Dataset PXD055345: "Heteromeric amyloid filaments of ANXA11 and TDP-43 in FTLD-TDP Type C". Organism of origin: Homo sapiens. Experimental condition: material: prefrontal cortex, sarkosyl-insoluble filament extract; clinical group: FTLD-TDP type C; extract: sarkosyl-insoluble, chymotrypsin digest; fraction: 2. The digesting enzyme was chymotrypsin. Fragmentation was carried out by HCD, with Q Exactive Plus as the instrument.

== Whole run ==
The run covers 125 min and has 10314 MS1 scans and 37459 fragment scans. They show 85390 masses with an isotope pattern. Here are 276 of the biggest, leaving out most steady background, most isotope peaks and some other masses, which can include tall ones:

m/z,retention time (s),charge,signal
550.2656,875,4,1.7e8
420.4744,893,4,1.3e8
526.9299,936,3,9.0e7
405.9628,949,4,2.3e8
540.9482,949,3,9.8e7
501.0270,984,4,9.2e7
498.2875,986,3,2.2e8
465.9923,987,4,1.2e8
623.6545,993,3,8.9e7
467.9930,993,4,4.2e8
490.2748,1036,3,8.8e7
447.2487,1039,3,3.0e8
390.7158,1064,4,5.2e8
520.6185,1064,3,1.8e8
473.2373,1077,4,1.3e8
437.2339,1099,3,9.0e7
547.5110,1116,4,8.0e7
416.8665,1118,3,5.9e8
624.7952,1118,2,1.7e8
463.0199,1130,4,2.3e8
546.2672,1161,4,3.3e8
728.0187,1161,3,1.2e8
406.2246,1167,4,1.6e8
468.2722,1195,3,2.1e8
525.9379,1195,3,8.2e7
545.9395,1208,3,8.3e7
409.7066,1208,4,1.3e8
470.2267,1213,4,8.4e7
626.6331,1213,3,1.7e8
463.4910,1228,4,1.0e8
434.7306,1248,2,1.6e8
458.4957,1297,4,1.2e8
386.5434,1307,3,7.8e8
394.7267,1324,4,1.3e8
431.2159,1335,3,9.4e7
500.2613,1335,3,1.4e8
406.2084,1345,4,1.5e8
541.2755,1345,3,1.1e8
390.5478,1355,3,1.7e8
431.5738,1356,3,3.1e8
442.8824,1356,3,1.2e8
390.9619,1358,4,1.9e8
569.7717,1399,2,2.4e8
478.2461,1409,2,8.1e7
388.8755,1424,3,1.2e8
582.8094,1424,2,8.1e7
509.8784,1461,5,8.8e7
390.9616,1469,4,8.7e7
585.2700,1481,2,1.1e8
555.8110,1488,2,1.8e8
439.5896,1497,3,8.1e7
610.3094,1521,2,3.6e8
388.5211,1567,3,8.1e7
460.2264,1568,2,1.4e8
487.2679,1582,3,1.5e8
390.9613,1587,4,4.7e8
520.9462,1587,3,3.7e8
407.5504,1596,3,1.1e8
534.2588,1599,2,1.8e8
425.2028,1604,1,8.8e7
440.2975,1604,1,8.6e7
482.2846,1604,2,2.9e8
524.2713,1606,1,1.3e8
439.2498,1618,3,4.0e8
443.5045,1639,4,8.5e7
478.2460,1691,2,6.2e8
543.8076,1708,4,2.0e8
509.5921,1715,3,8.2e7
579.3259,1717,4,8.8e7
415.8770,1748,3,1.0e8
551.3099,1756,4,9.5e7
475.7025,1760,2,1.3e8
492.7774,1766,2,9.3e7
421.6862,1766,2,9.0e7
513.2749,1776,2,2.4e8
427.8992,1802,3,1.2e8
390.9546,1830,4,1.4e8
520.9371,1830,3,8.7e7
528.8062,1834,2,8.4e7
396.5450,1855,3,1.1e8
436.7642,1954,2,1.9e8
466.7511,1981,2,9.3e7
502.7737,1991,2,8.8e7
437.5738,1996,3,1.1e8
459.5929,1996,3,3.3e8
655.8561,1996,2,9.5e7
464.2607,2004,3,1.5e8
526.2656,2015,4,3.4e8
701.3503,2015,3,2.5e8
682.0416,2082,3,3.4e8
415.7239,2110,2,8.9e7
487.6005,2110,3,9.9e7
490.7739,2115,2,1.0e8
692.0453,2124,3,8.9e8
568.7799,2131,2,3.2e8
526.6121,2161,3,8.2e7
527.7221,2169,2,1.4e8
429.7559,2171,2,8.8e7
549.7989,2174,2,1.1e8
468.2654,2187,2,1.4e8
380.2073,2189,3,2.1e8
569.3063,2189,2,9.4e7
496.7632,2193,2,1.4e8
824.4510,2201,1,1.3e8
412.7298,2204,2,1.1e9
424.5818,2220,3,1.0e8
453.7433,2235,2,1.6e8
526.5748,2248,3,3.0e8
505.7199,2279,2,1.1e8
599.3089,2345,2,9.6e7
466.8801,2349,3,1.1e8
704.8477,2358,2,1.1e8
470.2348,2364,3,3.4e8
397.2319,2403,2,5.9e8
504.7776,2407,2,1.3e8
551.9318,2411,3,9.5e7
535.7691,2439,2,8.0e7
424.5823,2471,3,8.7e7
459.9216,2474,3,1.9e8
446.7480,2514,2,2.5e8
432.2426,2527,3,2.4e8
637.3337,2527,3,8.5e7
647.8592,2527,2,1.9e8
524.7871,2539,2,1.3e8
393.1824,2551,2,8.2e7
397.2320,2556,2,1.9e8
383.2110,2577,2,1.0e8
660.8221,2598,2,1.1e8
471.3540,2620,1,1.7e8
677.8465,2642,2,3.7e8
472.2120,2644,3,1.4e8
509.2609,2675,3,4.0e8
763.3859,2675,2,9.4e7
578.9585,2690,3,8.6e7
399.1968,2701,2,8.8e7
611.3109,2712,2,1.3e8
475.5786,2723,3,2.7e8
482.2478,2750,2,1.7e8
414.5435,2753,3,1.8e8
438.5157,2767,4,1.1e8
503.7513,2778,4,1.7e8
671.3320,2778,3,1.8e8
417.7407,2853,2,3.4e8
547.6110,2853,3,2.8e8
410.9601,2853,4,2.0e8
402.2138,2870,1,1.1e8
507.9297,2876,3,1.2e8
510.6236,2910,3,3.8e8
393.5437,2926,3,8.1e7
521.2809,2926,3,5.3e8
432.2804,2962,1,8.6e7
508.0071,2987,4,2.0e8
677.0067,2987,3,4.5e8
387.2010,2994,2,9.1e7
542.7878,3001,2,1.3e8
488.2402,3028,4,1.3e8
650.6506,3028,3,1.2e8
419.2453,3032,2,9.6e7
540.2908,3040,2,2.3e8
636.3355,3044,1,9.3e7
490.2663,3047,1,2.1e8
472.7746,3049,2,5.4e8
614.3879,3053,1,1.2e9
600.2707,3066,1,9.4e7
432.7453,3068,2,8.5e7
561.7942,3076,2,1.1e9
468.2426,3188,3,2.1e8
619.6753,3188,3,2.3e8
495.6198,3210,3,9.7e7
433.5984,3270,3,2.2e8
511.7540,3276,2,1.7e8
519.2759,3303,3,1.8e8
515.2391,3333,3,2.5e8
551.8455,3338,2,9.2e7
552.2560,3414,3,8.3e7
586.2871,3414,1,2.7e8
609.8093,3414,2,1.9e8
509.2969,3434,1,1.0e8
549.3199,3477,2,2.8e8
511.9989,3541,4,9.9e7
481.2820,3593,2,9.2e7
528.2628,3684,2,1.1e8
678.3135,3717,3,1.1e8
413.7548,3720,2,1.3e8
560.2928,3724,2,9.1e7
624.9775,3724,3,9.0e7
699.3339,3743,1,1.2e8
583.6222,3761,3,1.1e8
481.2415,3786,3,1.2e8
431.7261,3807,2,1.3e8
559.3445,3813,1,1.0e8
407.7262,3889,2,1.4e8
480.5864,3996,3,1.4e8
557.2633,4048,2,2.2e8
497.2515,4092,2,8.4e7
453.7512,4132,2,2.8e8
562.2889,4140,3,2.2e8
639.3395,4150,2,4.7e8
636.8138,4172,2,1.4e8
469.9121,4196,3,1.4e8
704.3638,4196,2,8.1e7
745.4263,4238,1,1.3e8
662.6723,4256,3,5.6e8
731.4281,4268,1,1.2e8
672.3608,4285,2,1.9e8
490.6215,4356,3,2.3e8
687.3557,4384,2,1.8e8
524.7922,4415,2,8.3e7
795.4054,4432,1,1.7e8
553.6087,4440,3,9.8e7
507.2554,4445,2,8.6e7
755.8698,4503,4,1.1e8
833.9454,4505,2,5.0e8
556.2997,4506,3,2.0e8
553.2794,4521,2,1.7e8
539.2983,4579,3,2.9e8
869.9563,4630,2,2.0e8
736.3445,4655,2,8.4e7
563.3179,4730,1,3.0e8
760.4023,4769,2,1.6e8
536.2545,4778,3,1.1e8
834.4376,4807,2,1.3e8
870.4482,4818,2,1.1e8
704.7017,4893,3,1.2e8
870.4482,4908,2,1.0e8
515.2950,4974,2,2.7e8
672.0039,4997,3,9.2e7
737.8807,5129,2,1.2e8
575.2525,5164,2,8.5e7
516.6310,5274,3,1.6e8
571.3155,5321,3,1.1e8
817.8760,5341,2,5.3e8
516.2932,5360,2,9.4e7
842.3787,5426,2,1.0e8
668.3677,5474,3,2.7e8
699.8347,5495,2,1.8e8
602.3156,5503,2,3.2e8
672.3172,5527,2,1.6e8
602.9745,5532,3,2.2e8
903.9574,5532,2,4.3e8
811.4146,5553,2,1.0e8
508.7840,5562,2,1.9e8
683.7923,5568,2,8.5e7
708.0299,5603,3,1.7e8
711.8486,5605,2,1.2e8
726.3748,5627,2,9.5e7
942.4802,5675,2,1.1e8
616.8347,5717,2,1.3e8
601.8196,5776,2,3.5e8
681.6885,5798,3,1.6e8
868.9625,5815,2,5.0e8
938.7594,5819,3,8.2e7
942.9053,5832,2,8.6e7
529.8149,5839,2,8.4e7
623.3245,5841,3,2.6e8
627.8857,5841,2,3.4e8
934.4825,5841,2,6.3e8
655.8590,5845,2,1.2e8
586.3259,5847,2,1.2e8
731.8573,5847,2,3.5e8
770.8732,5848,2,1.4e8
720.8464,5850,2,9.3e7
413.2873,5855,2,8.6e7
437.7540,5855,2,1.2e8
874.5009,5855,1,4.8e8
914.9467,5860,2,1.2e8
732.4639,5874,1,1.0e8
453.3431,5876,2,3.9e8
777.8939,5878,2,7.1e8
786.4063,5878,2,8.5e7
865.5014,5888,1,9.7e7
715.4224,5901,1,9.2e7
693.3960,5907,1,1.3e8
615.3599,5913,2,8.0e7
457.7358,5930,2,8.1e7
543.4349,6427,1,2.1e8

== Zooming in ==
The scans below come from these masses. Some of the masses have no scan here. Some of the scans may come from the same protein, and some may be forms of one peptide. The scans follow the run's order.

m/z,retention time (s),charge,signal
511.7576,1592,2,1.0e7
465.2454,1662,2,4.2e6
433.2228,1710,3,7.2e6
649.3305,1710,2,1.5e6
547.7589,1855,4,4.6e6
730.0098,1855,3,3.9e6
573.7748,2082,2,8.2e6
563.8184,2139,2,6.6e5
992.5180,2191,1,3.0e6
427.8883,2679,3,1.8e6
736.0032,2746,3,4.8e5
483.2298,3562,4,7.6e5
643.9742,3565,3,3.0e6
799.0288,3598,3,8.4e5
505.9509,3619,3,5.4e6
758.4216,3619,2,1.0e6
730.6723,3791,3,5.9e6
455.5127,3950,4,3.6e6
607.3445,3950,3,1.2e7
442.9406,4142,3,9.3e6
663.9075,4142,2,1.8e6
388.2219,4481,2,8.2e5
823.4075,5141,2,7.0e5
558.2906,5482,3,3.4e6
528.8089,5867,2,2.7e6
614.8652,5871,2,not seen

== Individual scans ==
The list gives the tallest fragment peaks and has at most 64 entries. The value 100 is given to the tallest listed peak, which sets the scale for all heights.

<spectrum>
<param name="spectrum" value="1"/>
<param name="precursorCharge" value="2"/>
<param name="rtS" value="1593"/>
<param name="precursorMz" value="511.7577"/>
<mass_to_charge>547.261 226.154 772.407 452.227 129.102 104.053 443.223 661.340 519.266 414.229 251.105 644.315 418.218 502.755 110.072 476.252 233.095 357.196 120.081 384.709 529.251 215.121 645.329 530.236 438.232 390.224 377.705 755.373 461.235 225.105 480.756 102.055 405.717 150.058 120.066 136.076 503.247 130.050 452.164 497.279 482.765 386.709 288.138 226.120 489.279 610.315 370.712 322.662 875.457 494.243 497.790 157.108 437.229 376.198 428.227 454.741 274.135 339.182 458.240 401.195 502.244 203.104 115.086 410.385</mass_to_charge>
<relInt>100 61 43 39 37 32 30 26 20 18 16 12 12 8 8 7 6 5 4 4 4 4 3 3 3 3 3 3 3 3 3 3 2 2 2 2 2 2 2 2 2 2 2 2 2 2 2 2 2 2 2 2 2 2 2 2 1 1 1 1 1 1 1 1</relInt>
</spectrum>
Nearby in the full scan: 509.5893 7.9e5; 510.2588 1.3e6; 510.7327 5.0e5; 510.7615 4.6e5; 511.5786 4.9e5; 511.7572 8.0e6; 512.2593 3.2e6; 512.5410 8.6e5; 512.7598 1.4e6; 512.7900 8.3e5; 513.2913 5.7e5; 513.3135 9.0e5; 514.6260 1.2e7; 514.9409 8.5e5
Annotated peaks:
- 120.066: y1 +T
- 251.105: y2 +M
- 476.252: y4 +PK
- 418.218: b4
- 547.261: b5 +E
- 274.135: b5++
- 644.315: b6 +P
- 322.662: b6++
- 772.407: b7 +K
- 386.709: b7++
- 452.227: b8++ +M
- 102.055: y1-H2O
- 233.095: y2-H2O
- 458.240: y4-H2O
- 401.195: b4-NH3
- 529.251: b5-H2O
- 530.236: b5-NH3
- 377.705: b7-H2O++
- 443.223: b8-H2O++
- 390.224: a4
- 519.266: a5
- 502.755: p-H2O++
- 503.247: p-NH3++
- 226.154: int PK
- 357.196: int PKM
- 104.053: immonium M
- 120.081: immonium F
Candidate peptides: {"RGGFEPKMT": "99%"}
From: Mitochondrial import inner membrane translocase subunit TIM14 (DNAJC19, Q96DA6)

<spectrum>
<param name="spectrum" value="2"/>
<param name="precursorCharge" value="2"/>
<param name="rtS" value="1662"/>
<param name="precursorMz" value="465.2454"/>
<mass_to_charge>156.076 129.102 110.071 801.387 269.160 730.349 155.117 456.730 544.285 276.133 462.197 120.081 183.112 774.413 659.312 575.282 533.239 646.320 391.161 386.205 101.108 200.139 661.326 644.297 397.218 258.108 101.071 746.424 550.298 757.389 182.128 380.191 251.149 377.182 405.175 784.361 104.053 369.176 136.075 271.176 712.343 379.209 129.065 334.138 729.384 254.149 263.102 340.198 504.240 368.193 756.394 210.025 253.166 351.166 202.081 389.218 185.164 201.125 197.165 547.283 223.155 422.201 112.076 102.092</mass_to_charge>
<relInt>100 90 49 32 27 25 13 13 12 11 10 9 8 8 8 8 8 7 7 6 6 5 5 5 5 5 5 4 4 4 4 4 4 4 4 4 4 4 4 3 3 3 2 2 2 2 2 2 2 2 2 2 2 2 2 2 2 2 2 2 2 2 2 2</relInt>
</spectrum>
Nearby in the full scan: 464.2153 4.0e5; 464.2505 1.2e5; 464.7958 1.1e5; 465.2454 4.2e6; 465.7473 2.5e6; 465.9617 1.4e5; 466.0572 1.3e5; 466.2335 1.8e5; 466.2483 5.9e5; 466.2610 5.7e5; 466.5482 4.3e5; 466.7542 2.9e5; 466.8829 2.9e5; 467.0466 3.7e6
Annotated peaks:
- 156.076: y1 +H
- 269.160: y2 +L
- 397.218: y3 +Q
- 544.285: y4 +F
- 659.312: y5 +D
- 730.349: y6 +A
- 801.387: y7 +A
- 200.139: b2 +KA
- 271.176: b3 +A
- 386.205: b4 +D
- 661.326: b6 +FQ
- 774.413: b7 +L
- 251.149: y2-H2O
- 379.209: y3-H2O
- 380.191: y3-NH3
- 712.343: y6-H2O
- 784.361: y7-NH3
- 182.128: b2-H2O
- 183.112: b2-NH3
- 253.166: b3-H2O
- 254.149: b3-NH3
- 368.193: b4-H2O
- 369.176: b4-NH3
- 644.297: b6-NH3
- 757.389: b7-NH3
- 101.108: a1
- 456.730: p-NH3++
- 258.108: int AAD
- 263.102: int DF
- 276.133: int FQ
- 334.138: int ADF
- 389.218: int FQL
- 391.161: int DFQ
- 405.175: int AADF
- 462.197: int ADFQ
- 101.071: immonium Q
- 110.071: immonium H
- 120.081: immonium F
Candidate peptides: {"KAADFQLH": "99%"}
From: Non-selective voltage-gated ion channel VDAC3 (VDAC3, Q9Y277)

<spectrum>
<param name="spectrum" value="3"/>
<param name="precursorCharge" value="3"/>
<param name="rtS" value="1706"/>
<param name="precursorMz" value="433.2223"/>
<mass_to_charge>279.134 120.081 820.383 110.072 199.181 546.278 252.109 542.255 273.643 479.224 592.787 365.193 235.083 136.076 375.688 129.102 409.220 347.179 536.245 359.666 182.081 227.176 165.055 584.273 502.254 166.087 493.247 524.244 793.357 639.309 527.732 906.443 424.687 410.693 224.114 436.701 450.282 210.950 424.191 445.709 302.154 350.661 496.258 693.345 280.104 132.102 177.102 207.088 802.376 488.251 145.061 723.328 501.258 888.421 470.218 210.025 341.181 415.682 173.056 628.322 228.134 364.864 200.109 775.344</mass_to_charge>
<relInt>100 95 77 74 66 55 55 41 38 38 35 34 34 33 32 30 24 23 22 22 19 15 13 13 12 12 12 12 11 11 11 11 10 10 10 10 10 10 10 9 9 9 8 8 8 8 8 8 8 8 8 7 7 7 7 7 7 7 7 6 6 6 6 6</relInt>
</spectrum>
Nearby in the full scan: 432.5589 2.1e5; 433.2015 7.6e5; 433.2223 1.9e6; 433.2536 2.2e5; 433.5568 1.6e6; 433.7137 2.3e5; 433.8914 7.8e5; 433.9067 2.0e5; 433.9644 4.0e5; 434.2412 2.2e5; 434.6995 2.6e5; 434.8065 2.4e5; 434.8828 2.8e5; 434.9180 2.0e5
Annotated peaks:
- 182.081: y1 +Y
- 279.134: y2 +P
- 723.328: y7
- 820.383: y8 +P
- 410.693: y8++
- 479.224: y9++ +H
- 536.245: y10++ +N
- 592.787: y11++ +L
- 227.176: b2 +LL
- 802.376: y8-H2O
- 470.218: y9-H2O++
- 527.732: y10-NH3++
- 584.273: y11-NH3++
- 501.258: b10-H2O++
- 199.181: a2
- 145.061: int GS
- 224.114: int NH-CO
- 228.134: int LN
- 252.109: int NH
- 341.181: int PDK
- 365.193: int LNH
- 542.255: int PDKGGS
- 110.072: immonium H
- 136.076: immonium Y
Candidate peptides: {"LLNHPDKGGSPY": "98%"}
From: Mitochondrial import inner membrane translocase subunit TIM14 (DNAJC19, Q96DA6) (or a close relative)

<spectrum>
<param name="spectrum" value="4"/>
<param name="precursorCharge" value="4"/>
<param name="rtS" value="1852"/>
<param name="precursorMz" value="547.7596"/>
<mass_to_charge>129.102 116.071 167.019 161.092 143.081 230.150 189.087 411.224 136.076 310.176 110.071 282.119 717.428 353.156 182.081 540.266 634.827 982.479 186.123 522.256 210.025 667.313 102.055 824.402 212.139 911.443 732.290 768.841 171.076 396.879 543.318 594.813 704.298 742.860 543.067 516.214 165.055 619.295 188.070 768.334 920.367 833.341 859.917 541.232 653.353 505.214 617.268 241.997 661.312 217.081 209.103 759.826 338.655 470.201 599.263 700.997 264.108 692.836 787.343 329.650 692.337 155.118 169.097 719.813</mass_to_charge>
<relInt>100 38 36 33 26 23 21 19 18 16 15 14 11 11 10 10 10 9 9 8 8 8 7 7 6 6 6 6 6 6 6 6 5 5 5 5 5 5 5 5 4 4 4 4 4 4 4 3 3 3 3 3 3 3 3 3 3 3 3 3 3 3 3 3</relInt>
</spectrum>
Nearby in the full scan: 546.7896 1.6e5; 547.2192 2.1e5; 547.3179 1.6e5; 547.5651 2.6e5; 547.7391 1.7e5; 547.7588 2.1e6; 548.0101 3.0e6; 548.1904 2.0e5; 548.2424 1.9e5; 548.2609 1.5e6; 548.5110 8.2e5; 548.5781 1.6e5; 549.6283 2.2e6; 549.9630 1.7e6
Annotated peaks:
- 182.081: y1 +Y
- 310.176: y2 +K
- 411.224: y3 +T
- 540.266: y4 +E
- 653.353: y5 +L
- 824.402: y7 +GN
- 911.443: y8 +S
- 982.479: y9 +A
- 634.827: y12++ +TGK
- 692.337: y13++ +D
- 742.860: y14++ +T
- 859.917: y16++ +AY
- 619.295: y17+++ +H
- 667.313: y19+++ +SG
- 700.997: y20+++ +T
- 189.087: b2 +ST
- 470.201: b5 +SGH
- 541.232: b6 +A
- 704.298: b7 +Y
- 920.367: b9 +TD
- 768.334: b16++
- 522.256: y4-H2O
- 171.076: b2-H2O
- 787.343: b8-H2O
- 759.826: b16-NH3++
- 161.092: a2
- 264.108: int SGH-H2O
- 282.119: int SGH
- 353.156: int SGHA
- 102.055: immonium E
- 110.071: immonium H
- 136.076: immonium Y
- 692.836: y13++ M+1
- 768.841: b16++ M+1
Candidate peptides: {"STSGHAYTDTGKASGNLETKY": "99%"}
From: Non-selective voltage-gated ion channel VDAC3 (VDAC3, Q9Y277)

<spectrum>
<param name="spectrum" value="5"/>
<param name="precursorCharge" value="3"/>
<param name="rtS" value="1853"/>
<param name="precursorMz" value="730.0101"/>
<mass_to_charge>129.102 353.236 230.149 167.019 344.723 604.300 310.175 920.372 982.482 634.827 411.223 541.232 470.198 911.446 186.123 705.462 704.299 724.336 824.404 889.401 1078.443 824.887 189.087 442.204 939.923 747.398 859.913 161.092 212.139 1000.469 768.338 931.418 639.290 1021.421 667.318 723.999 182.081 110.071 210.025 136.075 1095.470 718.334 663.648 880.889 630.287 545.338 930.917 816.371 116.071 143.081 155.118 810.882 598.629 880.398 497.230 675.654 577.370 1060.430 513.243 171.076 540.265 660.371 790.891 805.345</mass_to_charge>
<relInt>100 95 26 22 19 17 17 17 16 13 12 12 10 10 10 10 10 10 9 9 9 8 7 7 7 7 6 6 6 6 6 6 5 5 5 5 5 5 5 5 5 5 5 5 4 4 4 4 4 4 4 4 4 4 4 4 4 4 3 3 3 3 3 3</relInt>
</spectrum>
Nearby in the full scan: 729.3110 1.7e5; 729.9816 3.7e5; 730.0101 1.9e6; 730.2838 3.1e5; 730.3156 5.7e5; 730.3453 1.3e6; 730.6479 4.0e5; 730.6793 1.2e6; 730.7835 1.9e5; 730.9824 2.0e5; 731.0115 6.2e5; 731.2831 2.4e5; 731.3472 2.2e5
Same neutral mass as scan 4, at another charge and at about the same time. Recurring here: that scan's y2, y3, y4, y8, y9, y12++, y16++ and y19+++.
Annotated peaks:
- 182.081: y1 +Y
- 310.175: y2 +K
- 411.223: y3 +T
- 540.265: y4 +E
- 911.446: y8
- 982.482: y9 +A
- 634.827: y12++ +TGK
- 859.913: y16++
- 1000.469: y19++ +SGH
- 667.318: y19+++
- 189.087: b2 +ST
- 470.198: b5 +SGH
- 541.232: b6 +A
- 704.299: b7 +Y
- 805.345: b8 +T
- 920.372: b9 +D
- 1021.421: b10 +T
- 1078.443: b11 +G
- 639.290: b13++ +KA
- 768.338: b16++ +SGN
- 824.887: b17++ +L
- 889.401: b18++ +E
- 939.923: b19++ +T
- 171.076: b2-H2O
- 1060.430: b11-H2O
- 630.287: b13-H2O++
- 816.371: b17-NH3++
- 880.398: b18-H2O++
- 880.889: b18-NH3++
- 930.917: b19-H2O++
- 931.418: b19-NH3++
- 161.092: a2
- 442.204: a5
- 513.243: a6
- 723.999: p-H2O+++
- 724.336: p-NH3+++
- 186.123: int GK
- 212.139: int TK-H2O
- 230.149: int TK
- 110.071: immonium H
- 136.075: immonium Y
Candidate peptides: {"STSGHAYTDTGKASGNLETKY": "99%"}
From: Non-selective voltage-gated ion channel VDAC3 (VDAC3, Q9Y277)

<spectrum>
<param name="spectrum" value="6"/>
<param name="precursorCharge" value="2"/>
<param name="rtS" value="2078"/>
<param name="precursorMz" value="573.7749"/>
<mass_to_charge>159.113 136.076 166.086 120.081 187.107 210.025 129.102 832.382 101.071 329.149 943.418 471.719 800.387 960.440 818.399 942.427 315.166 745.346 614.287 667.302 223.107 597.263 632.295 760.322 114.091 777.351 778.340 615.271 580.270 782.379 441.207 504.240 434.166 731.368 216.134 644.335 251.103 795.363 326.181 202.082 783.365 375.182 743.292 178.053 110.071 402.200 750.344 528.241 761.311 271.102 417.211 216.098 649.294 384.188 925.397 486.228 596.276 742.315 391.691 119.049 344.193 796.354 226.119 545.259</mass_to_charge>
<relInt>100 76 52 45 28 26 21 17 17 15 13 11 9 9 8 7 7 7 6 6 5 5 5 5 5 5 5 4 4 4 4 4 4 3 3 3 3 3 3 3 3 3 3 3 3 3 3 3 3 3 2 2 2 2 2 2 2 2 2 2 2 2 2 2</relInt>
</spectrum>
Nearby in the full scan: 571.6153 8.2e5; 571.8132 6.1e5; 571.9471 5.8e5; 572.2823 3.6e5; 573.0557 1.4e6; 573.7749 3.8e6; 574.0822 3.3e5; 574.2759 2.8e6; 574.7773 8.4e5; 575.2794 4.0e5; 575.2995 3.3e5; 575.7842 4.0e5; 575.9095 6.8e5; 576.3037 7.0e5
Annotated peaks:
- 166.086: y1 +F
- 329.149: y2 +Y
- 745.346: y6
- 832.382: y7 +S
- 960.440: y8 +Q
- 187.107: b2 +SV
- 315.166: b3 +Q
- 402.200: b4 +S
- 644.335: b6 +KN
- 731.368: b7 +S
- 818.399: b8 +S
- 942.427: y8-H2O
- 943.418: y8-NH3
- 471.719: y8-H2O++
- 384.188: b4-H2O
- 800.387: b8-H2O
- 159.113: a2
- 202.082: int NS
- 216.098: int QS
- 216.134: int SK
- 223.107: int SY-CO
- 251.103: int SY
- 326.181: int QSK-H2O
- 344.193: int QSK
- 417.211: int SKNS
- 101.071: immonium Q
- 120.081: immonium F
- 136.076: immonium Y
Candidate peptides: {"SVQSKNSSYF": "99%"}
From: Tubulin beta-4A chain (TUBB4A, P04350)

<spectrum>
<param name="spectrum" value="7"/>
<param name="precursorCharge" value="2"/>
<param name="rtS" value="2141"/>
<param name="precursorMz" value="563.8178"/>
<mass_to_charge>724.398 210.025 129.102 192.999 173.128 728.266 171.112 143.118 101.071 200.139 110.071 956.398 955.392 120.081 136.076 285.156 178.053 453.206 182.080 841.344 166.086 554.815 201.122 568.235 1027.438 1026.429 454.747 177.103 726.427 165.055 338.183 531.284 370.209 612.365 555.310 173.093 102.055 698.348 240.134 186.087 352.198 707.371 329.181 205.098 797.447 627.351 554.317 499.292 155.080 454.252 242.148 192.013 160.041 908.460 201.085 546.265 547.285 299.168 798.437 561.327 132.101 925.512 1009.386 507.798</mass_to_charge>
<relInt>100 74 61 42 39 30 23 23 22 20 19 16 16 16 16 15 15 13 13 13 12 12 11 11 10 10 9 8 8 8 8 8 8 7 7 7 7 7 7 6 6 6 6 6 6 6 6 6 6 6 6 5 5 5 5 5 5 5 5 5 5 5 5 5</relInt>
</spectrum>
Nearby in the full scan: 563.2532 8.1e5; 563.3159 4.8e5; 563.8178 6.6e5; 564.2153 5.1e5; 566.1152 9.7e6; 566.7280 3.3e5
Annotated peaks:
- 132.101: y1 +L
- 370.209: y3 +HT
- 627.351: y5 +EK
- 726.427: y6 +V
- 797.447: y7 +A
- 925.512: y8 +Q
- 201.122: b2 +SL
- 329.181: b3 +Q
- 499.292: b5 +AV
- 352.198: y3-H2O
- 454.252: y8-H2O++
- 454.747: y8-NH3++
- 173.128: a2
- 554.317: p-H2O++
- 101.071: immonium Q
- 102.055: immonium E
- 110.071: immonium H
- 554.815: p-H2O++ M+1
Candidate peptides: {"SLQAVEKHTL isolated at M+1": "85%"}
From: cGMP-dependent 3',5'-cyclic phosphodiesterase (PDE2A, O00408)

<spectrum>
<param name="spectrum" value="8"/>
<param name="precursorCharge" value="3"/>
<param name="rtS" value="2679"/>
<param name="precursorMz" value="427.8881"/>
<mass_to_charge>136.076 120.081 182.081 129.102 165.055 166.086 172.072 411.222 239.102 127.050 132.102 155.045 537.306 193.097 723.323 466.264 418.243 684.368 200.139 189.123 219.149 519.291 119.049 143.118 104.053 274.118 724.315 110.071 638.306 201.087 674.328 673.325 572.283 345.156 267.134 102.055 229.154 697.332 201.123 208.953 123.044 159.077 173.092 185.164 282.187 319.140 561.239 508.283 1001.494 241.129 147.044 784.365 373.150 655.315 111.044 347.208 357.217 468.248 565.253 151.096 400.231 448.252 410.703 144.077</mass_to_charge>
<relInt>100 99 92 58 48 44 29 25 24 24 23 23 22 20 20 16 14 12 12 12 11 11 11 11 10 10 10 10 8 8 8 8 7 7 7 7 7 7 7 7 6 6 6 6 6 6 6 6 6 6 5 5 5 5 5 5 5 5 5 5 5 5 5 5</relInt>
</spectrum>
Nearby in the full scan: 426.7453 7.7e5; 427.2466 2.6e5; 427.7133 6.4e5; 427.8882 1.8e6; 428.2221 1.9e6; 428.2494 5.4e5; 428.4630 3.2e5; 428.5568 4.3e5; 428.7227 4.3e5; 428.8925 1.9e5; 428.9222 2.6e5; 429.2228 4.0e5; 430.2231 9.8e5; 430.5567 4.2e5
Annotated peaks:
- 182.081: y1 +Y
- 239.102: y2 +G
- 357.217: b3 +KDL
- 468.248: b4-NH3
- 102.055: immonium E
- 104.053: immonium M
- 136.076: immonium Y
Candidate peptides: {"KDLQKMAEVGY": "90%"}
From: cGMP-dependent 3',5'-cyclic phosphodiesterase (PDE2A, O00408)

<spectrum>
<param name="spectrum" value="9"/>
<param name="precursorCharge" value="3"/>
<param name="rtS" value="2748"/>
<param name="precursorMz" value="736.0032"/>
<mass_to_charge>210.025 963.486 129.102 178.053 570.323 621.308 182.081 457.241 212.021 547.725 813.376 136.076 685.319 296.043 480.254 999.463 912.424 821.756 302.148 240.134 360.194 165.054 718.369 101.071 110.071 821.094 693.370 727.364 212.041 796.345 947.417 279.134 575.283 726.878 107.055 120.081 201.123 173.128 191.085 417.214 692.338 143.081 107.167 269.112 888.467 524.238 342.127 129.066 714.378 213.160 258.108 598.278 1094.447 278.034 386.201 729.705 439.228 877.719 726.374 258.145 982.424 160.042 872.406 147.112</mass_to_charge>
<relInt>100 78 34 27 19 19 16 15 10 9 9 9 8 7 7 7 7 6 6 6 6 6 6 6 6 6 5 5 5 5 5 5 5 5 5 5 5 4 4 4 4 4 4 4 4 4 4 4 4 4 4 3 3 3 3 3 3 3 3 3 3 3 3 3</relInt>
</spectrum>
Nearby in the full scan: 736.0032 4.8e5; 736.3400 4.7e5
Annotated peaks:
- 182.081: y1 +Y
- 269.112: y2 +S
- 598.278: y5 +KNS
- 685.319: y6 +S
- 813.376: y7 +Q
- 999.463: y9 +SV
- 575.283: b5
- 947.417: b8 +DEQ
- 1094.447: b9 +M[Oxidation]
- 547.725: b9++
- 796.345: y7-NH3
- 191.085: a2
- 101.071: immonium Q
- 136.076: immonium Y
Candidate peptides: {"SMKEVDEQM[Oxidation]LSVQSKNSSY": "90%"}
From: Tubulin beta-4A chain (TUBB4A, P04350)

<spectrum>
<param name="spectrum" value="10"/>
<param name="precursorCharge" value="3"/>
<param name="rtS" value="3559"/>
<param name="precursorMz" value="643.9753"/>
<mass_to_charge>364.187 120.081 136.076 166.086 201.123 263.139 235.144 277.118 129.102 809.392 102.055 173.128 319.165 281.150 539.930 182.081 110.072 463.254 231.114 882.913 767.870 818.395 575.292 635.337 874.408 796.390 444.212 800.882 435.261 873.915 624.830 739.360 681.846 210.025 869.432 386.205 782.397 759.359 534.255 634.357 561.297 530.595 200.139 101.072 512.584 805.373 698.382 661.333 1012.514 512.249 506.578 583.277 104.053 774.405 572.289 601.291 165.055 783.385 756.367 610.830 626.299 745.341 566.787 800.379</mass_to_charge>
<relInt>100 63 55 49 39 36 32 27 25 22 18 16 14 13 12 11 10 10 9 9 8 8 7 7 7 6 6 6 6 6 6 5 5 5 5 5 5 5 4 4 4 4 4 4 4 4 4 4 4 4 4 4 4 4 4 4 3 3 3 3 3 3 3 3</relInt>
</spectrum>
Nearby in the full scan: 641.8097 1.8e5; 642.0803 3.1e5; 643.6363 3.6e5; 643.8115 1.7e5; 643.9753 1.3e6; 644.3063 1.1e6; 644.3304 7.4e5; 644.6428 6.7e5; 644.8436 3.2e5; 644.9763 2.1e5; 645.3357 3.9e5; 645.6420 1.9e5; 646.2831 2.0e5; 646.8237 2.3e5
Relative to scan 2, the neutral mass is about 1000.43 Da heavier. Shared peaks include scan 2's b2, b4, b6 and b7.
Annotated peaks:
- 166.086: y1 +F
- 200.139: b2 +KA
- 386.205: b4 +AD
- 661.333: b6 +FQ
- 774.405: b7 +L
- 1012.514: b9 +HT
- 575.292: b10++ +H
- 624.830: b11++ +V
- 681.846: b12++ +N
- 739.360: b13++ +D
- 767.870: b14++ +G
- 818.395: b15++ +T
- 882.913: b16++ +E
- 277.118: y2-H2O
- 626.299: y11-H2O++
- 566.787: b10-NH3++
- 759.359: b14-NH3++
- 809.392: b15-H2O++
- 873.915: b16-H2O++
- 874.408: b16-NH3++
- 101.072: immonium Q
- 102.055: immonium E
- 110.072: immonium H
- 120.081: immonium F
Candidate peptides: {"KAADFQLHTHVNDGTEF": "99%"}
From: Non-selective voltage-gated ion channel VDAC3 (VDAC3, Q9Y277)

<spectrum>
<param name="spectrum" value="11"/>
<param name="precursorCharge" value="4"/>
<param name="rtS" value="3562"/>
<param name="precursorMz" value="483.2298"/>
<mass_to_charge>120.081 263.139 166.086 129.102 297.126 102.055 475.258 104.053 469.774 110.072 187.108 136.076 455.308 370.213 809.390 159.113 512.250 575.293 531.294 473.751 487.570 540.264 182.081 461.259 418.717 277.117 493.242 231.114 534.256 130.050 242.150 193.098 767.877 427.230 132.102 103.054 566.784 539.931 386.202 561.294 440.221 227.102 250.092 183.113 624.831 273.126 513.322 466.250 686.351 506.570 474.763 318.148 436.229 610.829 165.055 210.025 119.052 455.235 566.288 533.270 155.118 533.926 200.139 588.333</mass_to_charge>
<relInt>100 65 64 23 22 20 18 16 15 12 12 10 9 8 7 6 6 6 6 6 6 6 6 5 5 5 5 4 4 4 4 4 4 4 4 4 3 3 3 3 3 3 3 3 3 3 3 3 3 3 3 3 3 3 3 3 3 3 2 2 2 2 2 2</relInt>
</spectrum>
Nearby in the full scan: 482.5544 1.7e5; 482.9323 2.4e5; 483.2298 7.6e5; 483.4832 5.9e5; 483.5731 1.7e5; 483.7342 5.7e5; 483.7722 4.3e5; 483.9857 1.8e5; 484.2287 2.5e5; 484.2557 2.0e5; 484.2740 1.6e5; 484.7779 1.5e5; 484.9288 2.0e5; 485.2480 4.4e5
The same neutral mass as scan 10, in a different charge state and at about the same time. The peaks in common include scan 10's b2, b4, b10++, b11++, b14++ and y1.
Annotated peaks:
- 166.086: y1 +F
- 200.139: b2 +KA
- 386.202: b4 +AD
- 533.270: b5 +F
- 575.293: b10++
- 624.831: b11++ +V
- 493.242: b13+++ +ND
- 767.877: b14++ +G
- 512.250: b14+++
- 277.117: y2-H2O
- 183.113: b2-NH3
- 566.288: b10-H2O++
- 566.784: b10-NH3++
- 809.390: b15-H2O++
- 102.055: immonium E
- 110.072: immonium H
- 120.081: immonium F
Candidate peptides: {"KAADFQLHTHVNDGTEF": "90%"}
From: Non-selective voltage-gated ion channel VDAC3 (VDAC3, Q9Y277)

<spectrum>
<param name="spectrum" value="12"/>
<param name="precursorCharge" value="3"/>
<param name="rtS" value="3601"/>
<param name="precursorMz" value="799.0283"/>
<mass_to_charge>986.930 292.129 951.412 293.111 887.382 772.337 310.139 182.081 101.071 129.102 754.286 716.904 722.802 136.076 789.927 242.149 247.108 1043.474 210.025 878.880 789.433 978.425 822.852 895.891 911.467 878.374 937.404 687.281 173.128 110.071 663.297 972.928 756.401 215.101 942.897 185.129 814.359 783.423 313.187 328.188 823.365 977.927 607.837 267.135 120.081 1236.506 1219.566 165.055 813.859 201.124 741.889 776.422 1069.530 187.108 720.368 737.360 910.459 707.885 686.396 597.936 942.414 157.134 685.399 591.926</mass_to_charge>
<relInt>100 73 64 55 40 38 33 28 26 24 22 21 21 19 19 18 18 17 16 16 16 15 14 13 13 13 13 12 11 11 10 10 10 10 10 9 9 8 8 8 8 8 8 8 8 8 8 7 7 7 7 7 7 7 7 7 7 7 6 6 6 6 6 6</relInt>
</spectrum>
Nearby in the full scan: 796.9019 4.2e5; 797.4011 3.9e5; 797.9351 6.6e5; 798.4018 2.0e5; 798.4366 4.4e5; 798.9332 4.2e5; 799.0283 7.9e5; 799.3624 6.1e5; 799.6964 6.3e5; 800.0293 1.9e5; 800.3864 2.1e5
Annotated peaks:
- 182.081: y1 +Y
- 310.139: y2 +Q
- 754.286: b6
- 1236.506: b11
- 687.281: b12++ +H
- 722.802: b13++ +A
- 772.337: b14++ +V
- 822.852: b15++ +T
- 887.382: b16++ +E
- 951.412: b17++ +Q
- 986.930: b18++ +A
- 1043.474: b19++ +I
- 292.129: y2-H2O
- 293.111: y2-NH3
- 813.859: b15-H2O++
- 878.374: b16-H2O++
- 942.414: b17-H2O++
- 942.897: b17-NH3++
- 977.927: b18-H2O++
- 978.425: b18-NH3++
- 157.134: int AI-CO
- 173.128: int VT-CO
- 185.129: int AI
- 201.124: int VT
- 242.149: int IQ
- 313.187: int QAI
- 101.071: immonium Q
- 110.071: immonium H
- 136.076: immonium Y
- 814.359: b15-H2O++ M+1
- 878.880: b16-H2O++ M+1
Candidate peptides: {"VNQC[Carbamidomethyl]HDPNEAAHAVTEQAIQY": "99%"}
From: Protein phosphatase Mn(2+)-dependent 1K (PPM1K, Q8N3J5)

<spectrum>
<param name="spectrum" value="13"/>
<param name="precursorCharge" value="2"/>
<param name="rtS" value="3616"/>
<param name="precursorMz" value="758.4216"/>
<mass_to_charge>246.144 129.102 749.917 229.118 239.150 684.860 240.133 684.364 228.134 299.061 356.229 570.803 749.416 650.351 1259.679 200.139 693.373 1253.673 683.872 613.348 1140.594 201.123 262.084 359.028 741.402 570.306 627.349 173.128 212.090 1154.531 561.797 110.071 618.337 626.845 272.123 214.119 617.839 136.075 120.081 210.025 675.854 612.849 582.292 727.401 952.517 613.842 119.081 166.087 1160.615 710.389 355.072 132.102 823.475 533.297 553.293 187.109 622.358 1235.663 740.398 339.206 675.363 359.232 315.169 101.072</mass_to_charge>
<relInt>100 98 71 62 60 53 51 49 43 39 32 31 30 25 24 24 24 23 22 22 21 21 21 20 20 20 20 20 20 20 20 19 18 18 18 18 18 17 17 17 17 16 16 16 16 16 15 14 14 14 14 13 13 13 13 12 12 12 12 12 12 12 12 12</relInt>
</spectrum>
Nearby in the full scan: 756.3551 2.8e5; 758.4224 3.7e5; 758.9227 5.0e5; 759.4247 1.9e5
Annotated peaks:
- 132.102: y1 +L
- 246.144: y2 +N
- 359.232: y3 +I
- 1160.615: y10
- 1259.679: y11 +V
- 356.229: b3 +QKV
- 727.401: b6 +NEK
- 228.134: y2-H2O
- 229.118: y2-NH3
- 239.150: b2-H2O
- 240.133: b2-NH3
- 339.206: b3-NH3
- 582.292: b5-NH3
- 710.389: b6-NH3
- 823.475: b7-NH3
- 952.517: b8-NH3
- 1140.594: b10-NH3
- 570.306: b10-H2O++
- 570.803: b10-NH3++
- 1253.673: b11-NH3
- 626.845: b11-H2O++
- 627.349: b11-NH3++
- 683.872: b12-H2O++
- 684.364: b12-NH3++
- 101.072: a1
- 749.416: p-H2O++
- 749.917: p-NH3++
- 173.128: int SI-CO
- 201.123: int SI
- 214.119: int VN
- 684.860: b12-NH3++ M+1
Candidate peptides: {"QKVNEKIETSINL": "99%"}
From: Non-selective voltage-gated ion channel VDAC3 (VDAC3, Q9Y277)

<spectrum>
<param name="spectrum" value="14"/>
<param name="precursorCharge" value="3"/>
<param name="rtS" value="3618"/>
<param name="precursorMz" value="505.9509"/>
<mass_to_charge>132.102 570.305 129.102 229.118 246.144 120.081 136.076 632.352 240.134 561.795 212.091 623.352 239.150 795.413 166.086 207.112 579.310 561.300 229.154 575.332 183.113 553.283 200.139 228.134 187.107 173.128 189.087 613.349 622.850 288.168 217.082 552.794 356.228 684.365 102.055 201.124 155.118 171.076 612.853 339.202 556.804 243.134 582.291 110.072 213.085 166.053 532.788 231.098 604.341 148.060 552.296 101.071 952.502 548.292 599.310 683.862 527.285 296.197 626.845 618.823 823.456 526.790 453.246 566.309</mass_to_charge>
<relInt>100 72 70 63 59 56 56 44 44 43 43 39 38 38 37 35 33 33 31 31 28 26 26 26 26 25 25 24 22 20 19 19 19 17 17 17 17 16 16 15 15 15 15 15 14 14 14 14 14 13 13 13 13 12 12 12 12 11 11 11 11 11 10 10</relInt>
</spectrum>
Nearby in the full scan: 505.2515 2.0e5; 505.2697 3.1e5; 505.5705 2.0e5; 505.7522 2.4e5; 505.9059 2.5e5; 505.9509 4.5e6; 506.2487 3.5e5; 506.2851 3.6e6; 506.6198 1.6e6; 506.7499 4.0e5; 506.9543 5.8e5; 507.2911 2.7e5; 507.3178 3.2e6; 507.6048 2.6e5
The same neutral mass as scan 13, in a different charge state and at about the same time. Shared peaks include that scan's b3, y1 and y2.
Annotated peaks:
- 132.102: y1 +L
- 246.144: y2 +N
- 356.228: b3 +QKV
- 599.310: b5 +NE
- 579.310: b10++
- 228.134: y2-H2O
- 229.118: y2-NH3
- 239.150: b2-H2O
- 240.134: b2-NH3
- 120.081: b2-H2O++
- 339.202: b3-NH3
- 453.246: b4-NH3
- 582.291: b5-NH3
- 952.502: b8-NH3
- 526.790: b9-H2O++
- 527.285: b9-NH3++
- 570.305: b10-H2O++
- 626.845: b11-H2O++
- 683.862: b12-H2O++
- 684.365: b12-NH3++
- 101.071: a1
- 102.055: immonium E
Candidate peptides: {"QKVNEKIETSINL": "90%"}
From: Non-selective voltage-gated ion channel VDAC3 (VDAC3, Q9Y277)

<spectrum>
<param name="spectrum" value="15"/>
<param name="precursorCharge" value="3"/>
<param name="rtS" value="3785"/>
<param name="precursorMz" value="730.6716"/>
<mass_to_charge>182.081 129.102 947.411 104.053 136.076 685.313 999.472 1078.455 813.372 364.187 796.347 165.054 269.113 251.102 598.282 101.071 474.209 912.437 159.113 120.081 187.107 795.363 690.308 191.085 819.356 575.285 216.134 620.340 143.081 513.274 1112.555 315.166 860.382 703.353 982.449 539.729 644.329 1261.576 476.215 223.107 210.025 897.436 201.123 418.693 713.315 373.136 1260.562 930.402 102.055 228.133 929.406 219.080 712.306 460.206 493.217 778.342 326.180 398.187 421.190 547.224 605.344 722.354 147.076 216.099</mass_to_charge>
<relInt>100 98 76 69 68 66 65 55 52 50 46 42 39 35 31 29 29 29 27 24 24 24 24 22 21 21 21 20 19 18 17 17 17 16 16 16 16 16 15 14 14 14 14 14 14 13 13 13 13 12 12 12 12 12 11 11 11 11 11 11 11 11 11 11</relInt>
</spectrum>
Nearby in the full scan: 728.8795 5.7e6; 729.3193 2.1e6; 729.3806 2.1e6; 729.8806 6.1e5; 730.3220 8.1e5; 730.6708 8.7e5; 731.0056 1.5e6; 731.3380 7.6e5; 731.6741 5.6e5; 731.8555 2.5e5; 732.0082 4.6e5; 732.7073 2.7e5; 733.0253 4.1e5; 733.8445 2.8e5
Against scan 9, this peptide measures about 15.99 Da lighter. Recurring here: that scan's b5, b8, y1, y2, y5, y6, y7 and y9. Moved by the same mass, divided by the ion's charge: that scan's b9 to 1078.455, b9++ to 539.729.
Annotated peaks:
- 182.081: y1 +Y
- 269.113: y2 +S
- 598.282: y5 +KNS
- 685.313: y6 +S
- 813.372: y7 +Q
- 912.437: y8 +V
- 999.472: y9 +S
- 1112.555: y10 +L
- 219.080: b2 +SM
- 476.215: b4 +KE
- 575.285: b5 +V
- 690.308: b6 +D
- 819.356: b7 +E
- 947.411: b8 +Q
- 474.209: b8++
- 1078.455: b9 +M
- 539.729: b9++
- 251.102: y2-H2O
- 795.363: y7-H2O
- 796.347: y7-NH3
- 398.187: y7-H2O++
- 982.449: y9-NH3
- 929.406: b8-H2O
- 1260.562: b11-H2O
- 191.085: a2
- 159.113: int SV-CO
- 187.107: int SV
- 201.123: int LS
- 216.099: int QS
- 216.134: int SK
- 228.133: int VQ
- 315.166: int SVQ
- 373.136: int DEQ
- 101.071: immonium Q
- 102.055: immonium E
- 104.053: immonium M
- 136.076: immonium Y
- 930.402: b8-H2O M+1
- 1261.576: b11-H2O M+1
Candidate peptides: {"SMKEVDEQMLSVQSKNSSY": "99%"}
From: Tubulin beta-4A chain (TUBB4A, P04350)

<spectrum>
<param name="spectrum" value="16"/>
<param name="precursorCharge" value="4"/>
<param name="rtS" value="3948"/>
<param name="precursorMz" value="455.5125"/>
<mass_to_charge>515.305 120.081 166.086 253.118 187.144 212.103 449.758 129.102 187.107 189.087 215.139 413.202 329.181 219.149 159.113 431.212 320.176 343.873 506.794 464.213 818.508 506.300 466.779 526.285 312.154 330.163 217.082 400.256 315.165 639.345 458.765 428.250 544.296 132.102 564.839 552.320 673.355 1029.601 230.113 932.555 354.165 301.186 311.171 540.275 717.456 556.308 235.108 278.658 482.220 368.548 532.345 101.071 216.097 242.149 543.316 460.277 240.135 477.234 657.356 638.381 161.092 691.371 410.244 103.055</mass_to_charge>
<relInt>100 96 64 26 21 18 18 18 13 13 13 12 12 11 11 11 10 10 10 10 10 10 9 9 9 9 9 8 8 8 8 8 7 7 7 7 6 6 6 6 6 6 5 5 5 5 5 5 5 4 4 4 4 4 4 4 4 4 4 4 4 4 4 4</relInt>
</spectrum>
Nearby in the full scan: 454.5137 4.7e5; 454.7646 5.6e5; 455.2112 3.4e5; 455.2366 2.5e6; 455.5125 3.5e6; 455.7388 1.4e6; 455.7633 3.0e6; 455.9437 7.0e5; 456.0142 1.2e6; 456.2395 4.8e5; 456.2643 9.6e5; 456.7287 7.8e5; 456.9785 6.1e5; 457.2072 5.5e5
Annotated peaks:
- 132.102: y1 +L
- 159.113: y3++ +GK
- 532.345: y5 +KS
- 717.456: y7 +GK
- 818.508: y8 +T
- 932.555: y9 +N
- 466.779: y9++
- 1029.601: y10 +P
- 515.305: y10++
- 343.873: y10+++
- 564.839: y11++ +V
- 215.139: b2 +TL
- 330.163: b3 +D
- 431.212: b4 +T
- 544.296: b5 +I
- 691.371: b6 +F
- 506.300: y10-H2O++
- 506.794: y10-NH3++
- 312.154: b3-H2O
- 413.202: b4-H2O
- 526.285: b5-H2O
- 673.355: b6-H2O
- 187.144: a2
- 189.087: int DT-CO
- 212.103: int PN
- 216.097: int NT
- 217.082: int DT
- 311.171: int VPN
- 477.234: int DTIF
- 120.081: immonium F
Candidate peptides: {"TLDTIFVPNTGKKSGKL": "99%"}
From: Non-selective voltage-gated ion channel VDAC3 (VDAC3, Q9Y277)

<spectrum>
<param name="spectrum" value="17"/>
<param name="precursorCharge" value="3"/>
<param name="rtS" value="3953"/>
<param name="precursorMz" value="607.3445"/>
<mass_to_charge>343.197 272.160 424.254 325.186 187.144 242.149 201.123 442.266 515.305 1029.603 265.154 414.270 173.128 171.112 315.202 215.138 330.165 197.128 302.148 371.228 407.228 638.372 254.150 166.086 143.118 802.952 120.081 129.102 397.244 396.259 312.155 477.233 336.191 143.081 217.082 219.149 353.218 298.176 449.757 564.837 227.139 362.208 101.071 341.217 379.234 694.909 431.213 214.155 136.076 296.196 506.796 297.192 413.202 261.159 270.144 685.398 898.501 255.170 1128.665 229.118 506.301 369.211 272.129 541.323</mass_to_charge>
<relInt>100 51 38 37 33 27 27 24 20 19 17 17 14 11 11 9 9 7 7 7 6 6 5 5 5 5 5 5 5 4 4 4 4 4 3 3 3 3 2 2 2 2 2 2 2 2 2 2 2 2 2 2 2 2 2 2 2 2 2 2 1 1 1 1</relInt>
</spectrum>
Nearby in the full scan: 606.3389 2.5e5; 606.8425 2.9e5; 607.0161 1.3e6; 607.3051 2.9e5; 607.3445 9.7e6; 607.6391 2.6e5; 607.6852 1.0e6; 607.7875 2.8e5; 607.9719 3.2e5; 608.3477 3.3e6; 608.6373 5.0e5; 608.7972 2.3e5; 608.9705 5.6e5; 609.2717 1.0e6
Annotated peaks:
- 1029.603: y10
- 515.305: y10++
- 1128.665: y11 +V
- 564.837: y11++
- 638.372: y12++ +F
- 694.909: y13++ +I
- 802.952: y15++ +DT
- 215.138: b2 +TL
- 330.165: b3 +D
- 431.213: b4 +T
- 506.301: y10-H2O++
- 506.796: y10-NH3++
- 197.128: b2-H2O
- 312.155: b3-H2O
- 413.202: b4-H2O
- 187.144: a2
- 362.208: int TIF
- 477.233: int DTIF
- 120.081: immonium F
Candidate peptides: {"TLDTIFVPNTGKKSGKL isolated at M+1": "90%"}
From: Non-selective voltage-gated ion channel VDAC3 (VDAC3, Q9Y277)

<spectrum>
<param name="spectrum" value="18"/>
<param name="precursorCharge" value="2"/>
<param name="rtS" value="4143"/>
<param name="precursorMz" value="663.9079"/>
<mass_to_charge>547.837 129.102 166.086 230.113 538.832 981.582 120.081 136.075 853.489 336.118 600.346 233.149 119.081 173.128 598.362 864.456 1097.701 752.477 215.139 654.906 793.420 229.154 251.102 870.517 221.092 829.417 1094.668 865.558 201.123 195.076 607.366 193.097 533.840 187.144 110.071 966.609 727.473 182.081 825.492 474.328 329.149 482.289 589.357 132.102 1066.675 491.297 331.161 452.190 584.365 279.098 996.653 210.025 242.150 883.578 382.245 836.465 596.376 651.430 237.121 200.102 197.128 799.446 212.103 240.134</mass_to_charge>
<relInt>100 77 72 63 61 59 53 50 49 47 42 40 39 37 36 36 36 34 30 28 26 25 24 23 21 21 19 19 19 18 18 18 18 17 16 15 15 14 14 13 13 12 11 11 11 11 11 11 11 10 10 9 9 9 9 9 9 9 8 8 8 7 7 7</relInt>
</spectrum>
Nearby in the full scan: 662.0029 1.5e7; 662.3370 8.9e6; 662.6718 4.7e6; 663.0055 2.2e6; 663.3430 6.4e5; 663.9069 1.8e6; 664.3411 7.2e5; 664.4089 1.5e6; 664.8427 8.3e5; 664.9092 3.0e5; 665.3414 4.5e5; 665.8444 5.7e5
Annotated peaks:
- 132.102: y1 +L
- 233.149: y2 +T
- 474.328: y4 +KL
- 727.473: y7 +PGV
- 883.578: y8 +R
- 996.653: y9 +L
- 1097.701: y10 +T
- 230.113: b2 +TQ
- 331.161: b3 +T
- 600.346: b5 +LR
- 853.489: b8 +PGV
- 981.582: b9 +K
- 491.297: b9++
- 1094.668: b10 +L
- 547.837: b10++
- 598.362: b11++ +T
- 215.139: y2-H2O
- 865.558: y8-H2O
- 212.103: b2-H2O
- 836.465: b8-NH3
- 482.289: b9-H2O++
- 538.832: b10-H2O++
- 589.357: b11-H2O++
- 825.492: a8
- 1066.675: a10
- 654.906: p-H2O++
- 382.245: int PGVK
- 596.376: int PGVKLT
Candidate peptides: {"TQTLRPGVKLTL": "99%"}
From: Non-selective voltage-gated ion channel VDAC3 (VDAC3, Q9Y277) (or a close relative)

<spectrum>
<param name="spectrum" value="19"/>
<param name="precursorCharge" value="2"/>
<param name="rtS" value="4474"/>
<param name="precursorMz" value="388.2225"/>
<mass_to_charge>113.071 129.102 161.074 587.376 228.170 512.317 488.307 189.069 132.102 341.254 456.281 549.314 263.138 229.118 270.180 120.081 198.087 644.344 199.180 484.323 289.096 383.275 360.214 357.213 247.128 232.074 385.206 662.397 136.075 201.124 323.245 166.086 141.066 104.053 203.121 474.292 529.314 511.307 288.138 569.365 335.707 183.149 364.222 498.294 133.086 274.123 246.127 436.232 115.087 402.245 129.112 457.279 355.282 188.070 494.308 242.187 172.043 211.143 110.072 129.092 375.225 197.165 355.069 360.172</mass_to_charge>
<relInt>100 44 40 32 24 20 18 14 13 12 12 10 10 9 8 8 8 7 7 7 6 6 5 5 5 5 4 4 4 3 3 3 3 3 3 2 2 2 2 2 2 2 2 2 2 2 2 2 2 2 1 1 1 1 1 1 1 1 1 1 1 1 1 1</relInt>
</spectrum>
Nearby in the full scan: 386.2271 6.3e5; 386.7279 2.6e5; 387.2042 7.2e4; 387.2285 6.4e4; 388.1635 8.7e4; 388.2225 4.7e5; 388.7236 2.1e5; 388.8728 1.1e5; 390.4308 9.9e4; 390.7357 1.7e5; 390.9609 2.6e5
Annotated peaks:
- 132.102: y1 +L
- 247.128: y2 +D
- 360.214: y3 +I
- 488.307: y4 +K
- 587.376: y5 +V
- 189.069: b2 +GM
- 288.138: b3 +V
- 529.314: b5 +KI
- 644.344: b6 +D
- 229.118: y2-H2O
- 569.365: y5-H2O
- 511.307: b5-H2O
- 161.074: a2
- 341.254: int VKI
- 357.213: int KID
- 456.281: int VKID
- 104.053: immonium M
Candidate peptides: {"GMVKIDL": "95%", "GMVKLDL": "5%"}
From: Non-selective voltage-gated ion channel VDAC3 (VDAC3, Q9Y277) (or a close relative)

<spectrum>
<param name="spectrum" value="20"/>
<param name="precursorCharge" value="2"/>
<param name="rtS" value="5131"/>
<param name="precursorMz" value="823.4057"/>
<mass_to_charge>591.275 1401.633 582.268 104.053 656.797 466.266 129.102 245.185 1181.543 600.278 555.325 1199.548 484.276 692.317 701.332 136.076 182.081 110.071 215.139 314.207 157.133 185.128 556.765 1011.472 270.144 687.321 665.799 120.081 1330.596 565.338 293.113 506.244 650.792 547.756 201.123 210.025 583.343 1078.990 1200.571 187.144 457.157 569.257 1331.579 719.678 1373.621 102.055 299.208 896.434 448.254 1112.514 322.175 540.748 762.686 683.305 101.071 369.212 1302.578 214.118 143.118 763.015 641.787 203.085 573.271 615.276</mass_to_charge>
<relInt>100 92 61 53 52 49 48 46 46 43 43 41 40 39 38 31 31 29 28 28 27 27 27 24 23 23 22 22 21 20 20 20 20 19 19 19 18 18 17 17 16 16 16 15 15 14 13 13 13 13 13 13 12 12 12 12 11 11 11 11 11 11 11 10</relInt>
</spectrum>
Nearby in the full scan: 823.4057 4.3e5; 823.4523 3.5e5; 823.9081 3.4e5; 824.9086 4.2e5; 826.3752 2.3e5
Annotated peaks:
- 245.185: y2 +IL
- 555.325: b5
- 896.434: b8 +PED
- 1011.472: b9 +D
- 506.244: b9++
- 1112.514: b10 +T
- 556.765: b10++
- 1199.548: b11 +S
- 600.278: b11++
- 1330.596: b12 +M
- 665.799: b12++
- 1401.633: b13 +A
- 701.332: b13++
- 547.756: b10-H2O++
- 1181.543: b11-H2O
- 591.275: b11-H2O++
- 656.797: b12-H2O++
- 692.317: b13-H2O++
- 157.133: int AI-CO
- 185.128: int AI
- 201.123: int SL
- 203.085: int MA
- 457.157: int PEDD
- 102.055: immonium E
- 104.053: immonium M
Candidate peptides: {"TPRSLPEDDTSMAIL": "99%"}
From: cGMP-dependent 3',5'-cyclic phosphodiesterase (PDE2A, O00408)

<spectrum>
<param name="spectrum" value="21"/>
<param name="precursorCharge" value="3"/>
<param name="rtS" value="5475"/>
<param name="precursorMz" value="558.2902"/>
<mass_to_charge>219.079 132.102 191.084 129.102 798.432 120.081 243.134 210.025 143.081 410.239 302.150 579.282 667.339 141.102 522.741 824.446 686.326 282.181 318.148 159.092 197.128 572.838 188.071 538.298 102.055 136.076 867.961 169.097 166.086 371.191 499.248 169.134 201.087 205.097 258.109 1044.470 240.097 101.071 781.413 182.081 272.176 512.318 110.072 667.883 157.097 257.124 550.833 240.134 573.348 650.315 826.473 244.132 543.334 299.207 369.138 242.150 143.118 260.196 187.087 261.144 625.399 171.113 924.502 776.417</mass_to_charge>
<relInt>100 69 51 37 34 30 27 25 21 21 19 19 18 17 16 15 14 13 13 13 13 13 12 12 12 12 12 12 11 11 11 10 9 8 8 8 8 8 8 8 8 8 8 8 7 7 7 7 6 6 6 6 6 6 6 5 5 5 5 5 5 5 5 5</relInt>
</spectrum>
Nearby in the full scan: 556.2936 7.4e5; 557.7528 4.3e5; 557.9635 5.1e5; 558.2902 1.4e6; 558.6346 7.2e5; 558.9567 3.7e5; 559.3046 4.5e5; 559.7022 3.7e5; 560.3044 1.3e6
Annotated peaks:
- 132.102: y1 +L
- 1044.470: b10
- 522.741: b10++
- 579.282: b11++ +L
- 686.326: b13++ +VD
- 240.134: b3-NH3
- 120.081: b3-H2O++
- 102.055: immonium E
- 110.072: immonium H
- 136.076: immonium Y
Candidate peptides: {"AKGHYTEGAELVDAVL": "90%"}
From: Tubulin beta-4A chain (TUBB4A, P04350) (or a close relative)

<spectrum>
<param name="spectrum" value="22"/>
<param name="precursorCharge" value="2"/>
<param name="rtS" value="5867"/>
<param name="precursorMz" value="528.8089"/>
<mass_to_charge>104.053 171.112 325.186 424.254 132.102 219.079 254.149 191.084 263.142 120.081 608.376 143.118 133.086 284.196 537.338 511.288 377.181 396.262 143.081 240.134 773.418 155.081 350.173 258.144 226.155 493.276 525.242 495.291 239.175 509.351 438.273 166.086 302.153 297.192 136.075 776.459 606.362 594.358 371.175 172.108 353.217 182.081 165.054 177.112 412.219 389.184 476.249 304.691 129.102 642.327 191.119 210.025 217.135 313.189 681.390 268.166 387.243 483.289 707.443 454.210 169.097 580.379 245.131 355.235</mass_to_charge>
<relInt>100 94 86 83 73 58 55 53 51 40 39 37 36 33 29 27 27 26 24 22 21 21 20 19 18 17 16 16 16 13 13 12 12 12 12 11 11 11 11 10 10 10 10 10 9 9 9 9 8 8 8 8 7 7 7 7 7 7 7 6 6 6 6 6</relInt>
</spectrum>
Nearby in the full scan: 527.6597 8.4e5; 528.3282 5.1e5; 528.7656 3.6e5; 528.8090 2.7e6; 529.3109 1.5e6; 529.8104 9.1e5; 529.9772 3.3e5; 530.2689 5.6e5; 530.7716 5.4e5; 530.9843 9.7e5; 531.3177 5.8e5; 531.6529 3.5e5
Annotated peaks:
- 132.102: y1 +L
- 263.142: y2 +M
- 350.173: y3 +S
- 773.418: y8
- 171.112: b2 +VA
- 284.196: b3 +L
- 438.273: b5 +PG
- 537.338: b6 +V
- 608.376: b7 +A
- 707.443: b8 +V
- 245.131: y2-H2O
- 776.459: b9-H2O
- 143.118: a2
- 580.379: a7
- 240.134: int AVS-H2O
- 254.149: int PGV
- 258.144: int AVS
- 268.166: int LPG
- 325.186: int PGVA
- 389.184: int AVSM
- 424.254: int PGVAV
- 511.288: int PGVAVS
- 104.053: immonium M
Candidate peptides: {"VALPGVAVSML": "99%"}
From: Cytochrome c oxidase subunit 6A1, mitochondrial (COX6A1, P12074)

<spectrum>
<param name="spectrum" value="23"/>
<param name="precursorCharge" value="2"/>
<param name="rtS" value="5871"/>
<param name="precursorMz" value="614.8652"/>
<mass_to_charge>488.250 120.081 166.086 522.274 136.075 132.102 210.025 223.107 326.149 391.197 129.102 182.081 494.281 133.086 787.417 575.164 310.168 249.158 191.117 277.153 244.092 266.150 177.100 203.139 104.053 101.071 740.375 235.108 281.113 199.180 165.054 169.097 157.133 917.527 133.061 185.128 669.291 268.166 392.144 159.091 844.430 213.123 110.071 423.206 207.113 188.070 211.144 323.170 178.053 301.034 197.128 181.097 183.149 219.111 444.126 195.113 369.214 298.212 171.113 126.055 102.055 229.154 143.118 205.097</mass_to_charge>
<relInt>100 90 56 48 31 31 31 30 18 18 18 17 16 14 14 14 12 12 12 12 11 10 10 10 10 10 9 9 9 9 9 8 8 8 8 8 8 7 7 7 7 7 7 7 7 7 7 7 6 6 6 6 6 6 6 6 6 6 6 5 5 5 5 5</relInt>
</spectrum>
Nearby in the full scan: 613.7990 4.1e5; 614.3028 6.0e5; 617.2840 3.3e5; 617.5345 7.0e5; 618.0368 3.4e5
Annotated peaks:
- 132.102: y1 +L
- 917.527: y9
- 213.123: b2 +[Acetyl]-AV
- 369.214: b4 +VG
- 195.113: b2-H2O
- 185.128: a2
Candidate peptides: {"[Acetyl]-AVVGVSSVSRLL": "90%"}
From: Cytochrome c oxidase subunit 6A1, mitochondrial (COX6A1, P12074)

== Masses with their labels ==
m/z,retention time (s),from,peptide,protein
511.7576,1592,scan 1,RGGFEPKMT,DNAJC19
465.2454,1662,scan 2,KAADFQLH,VDAC3
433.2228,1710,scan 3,LLNHPDKGGSPY,DNAJC19 (or a close relative)
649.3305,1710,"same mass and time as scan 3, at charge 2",LLNHPDKGGSPY,DNAJC19 (or a close relative)
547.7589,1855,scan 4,STSGHAYTDTGKASGNLETKY,VDAC3
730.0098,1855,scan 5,STSGHAYTDTGKASGNLETKY,VDAC3
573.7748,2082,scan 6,SVQSKNSSYF,TUBB4A
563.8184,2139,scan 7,SLQAVEKHTL isolated at M+1,PDE2A
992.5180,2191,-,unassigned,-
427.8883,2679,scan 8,KDLQKMAEVGY,PDE2A
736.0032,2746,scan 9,SMKEVDEQM[Oxidation]LSVQSKNSSY,TUBB4A
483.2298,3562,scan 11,KAADFQLHTHVNDGTEF,VDAC3
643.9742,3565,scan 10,KAADFQLHTHVNDGTEF,VDAC3
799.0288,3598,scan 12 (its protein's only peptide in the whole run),VNQC[Carbamidomethyl]HDPNEAAHAVTEQAIQY,PPM1K (rests on one peptide)
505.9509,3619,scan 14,QKVNEKIETSINL,VDAC3
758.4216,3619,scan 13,QKVNEKIETSINL,VDAC3
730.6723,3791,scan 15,SMKEVDEQMLSVQSKNSSY,TUBB4A
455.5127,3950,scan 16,TLDTIFVPNTGKKSGKL,VDAC3
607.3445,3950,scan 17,TLDTIFVPNTGKKSGKL isolated at M+1,VDAC3
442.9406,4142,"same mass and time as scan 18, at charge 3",TQTLRPGVKLTL,VDAC3 (or a close relative)
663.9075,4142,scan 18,TQTLRPGVKLTL,VDAC3 (or a close relative)
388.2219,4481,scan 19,GMVKIDL,VDAC3 (or a close relative)
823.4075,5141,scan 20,TPRSLPEDDTSMAIL,PDE2A
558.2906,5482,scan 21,AKGHYTEGAELVDAVL,TUBB4A (or a close relative)
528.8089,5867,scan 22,VALPGVAVSML,COX6A1
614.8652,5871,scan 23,[Acetyl]-AVVGVSSVSRLL,COX6A1

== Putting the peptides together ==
- Scans 1 and 3: 2 peptides of Mitochondrial import inner membrane translocase subunit TIM14 (DNAJC19, Q96DA6). These scans cover residues 51-59 and 87-98 of its 116 residues. 1 of the peptides could also come from a close relative.
- Scans 2, 4, 5, 10, 11, 13, 14, 16, 17, 18 and 19: 7 peptides of Non-selective voltage-gated ion channel VDAC3 (VDAC3, Q9Y277). These scans cover residues 25-31, 42-62, 98-114, 174-190, 196-208 and 248-259 of its 283 residues. 2 of the peptides could also come from a close relative.
- Scans 6, 9, 15 and 21: 3 peptides of Tubulin beta-4A chain (TUBB4A, P04350). These scans cover residues 102-117 and 322-341 of its 444 residues. 1 of the peptides could also come from a close relative.
- Scans 7, 8 and 20: 3 peptides of cGMP-dependent 3',5'-cyclic phosphodiesterase (PDE2A, O00408). These scans cover residues 176-185, 606-620 and 778-788 of its 941 residues.
- Scans 22 and 23: 2 peptides of Cytochrome c oxidase subunit 6A1, mitochondrial (COX6A1, P12074). These scans cover residues 2-13 and 45-55 of its 109 residues.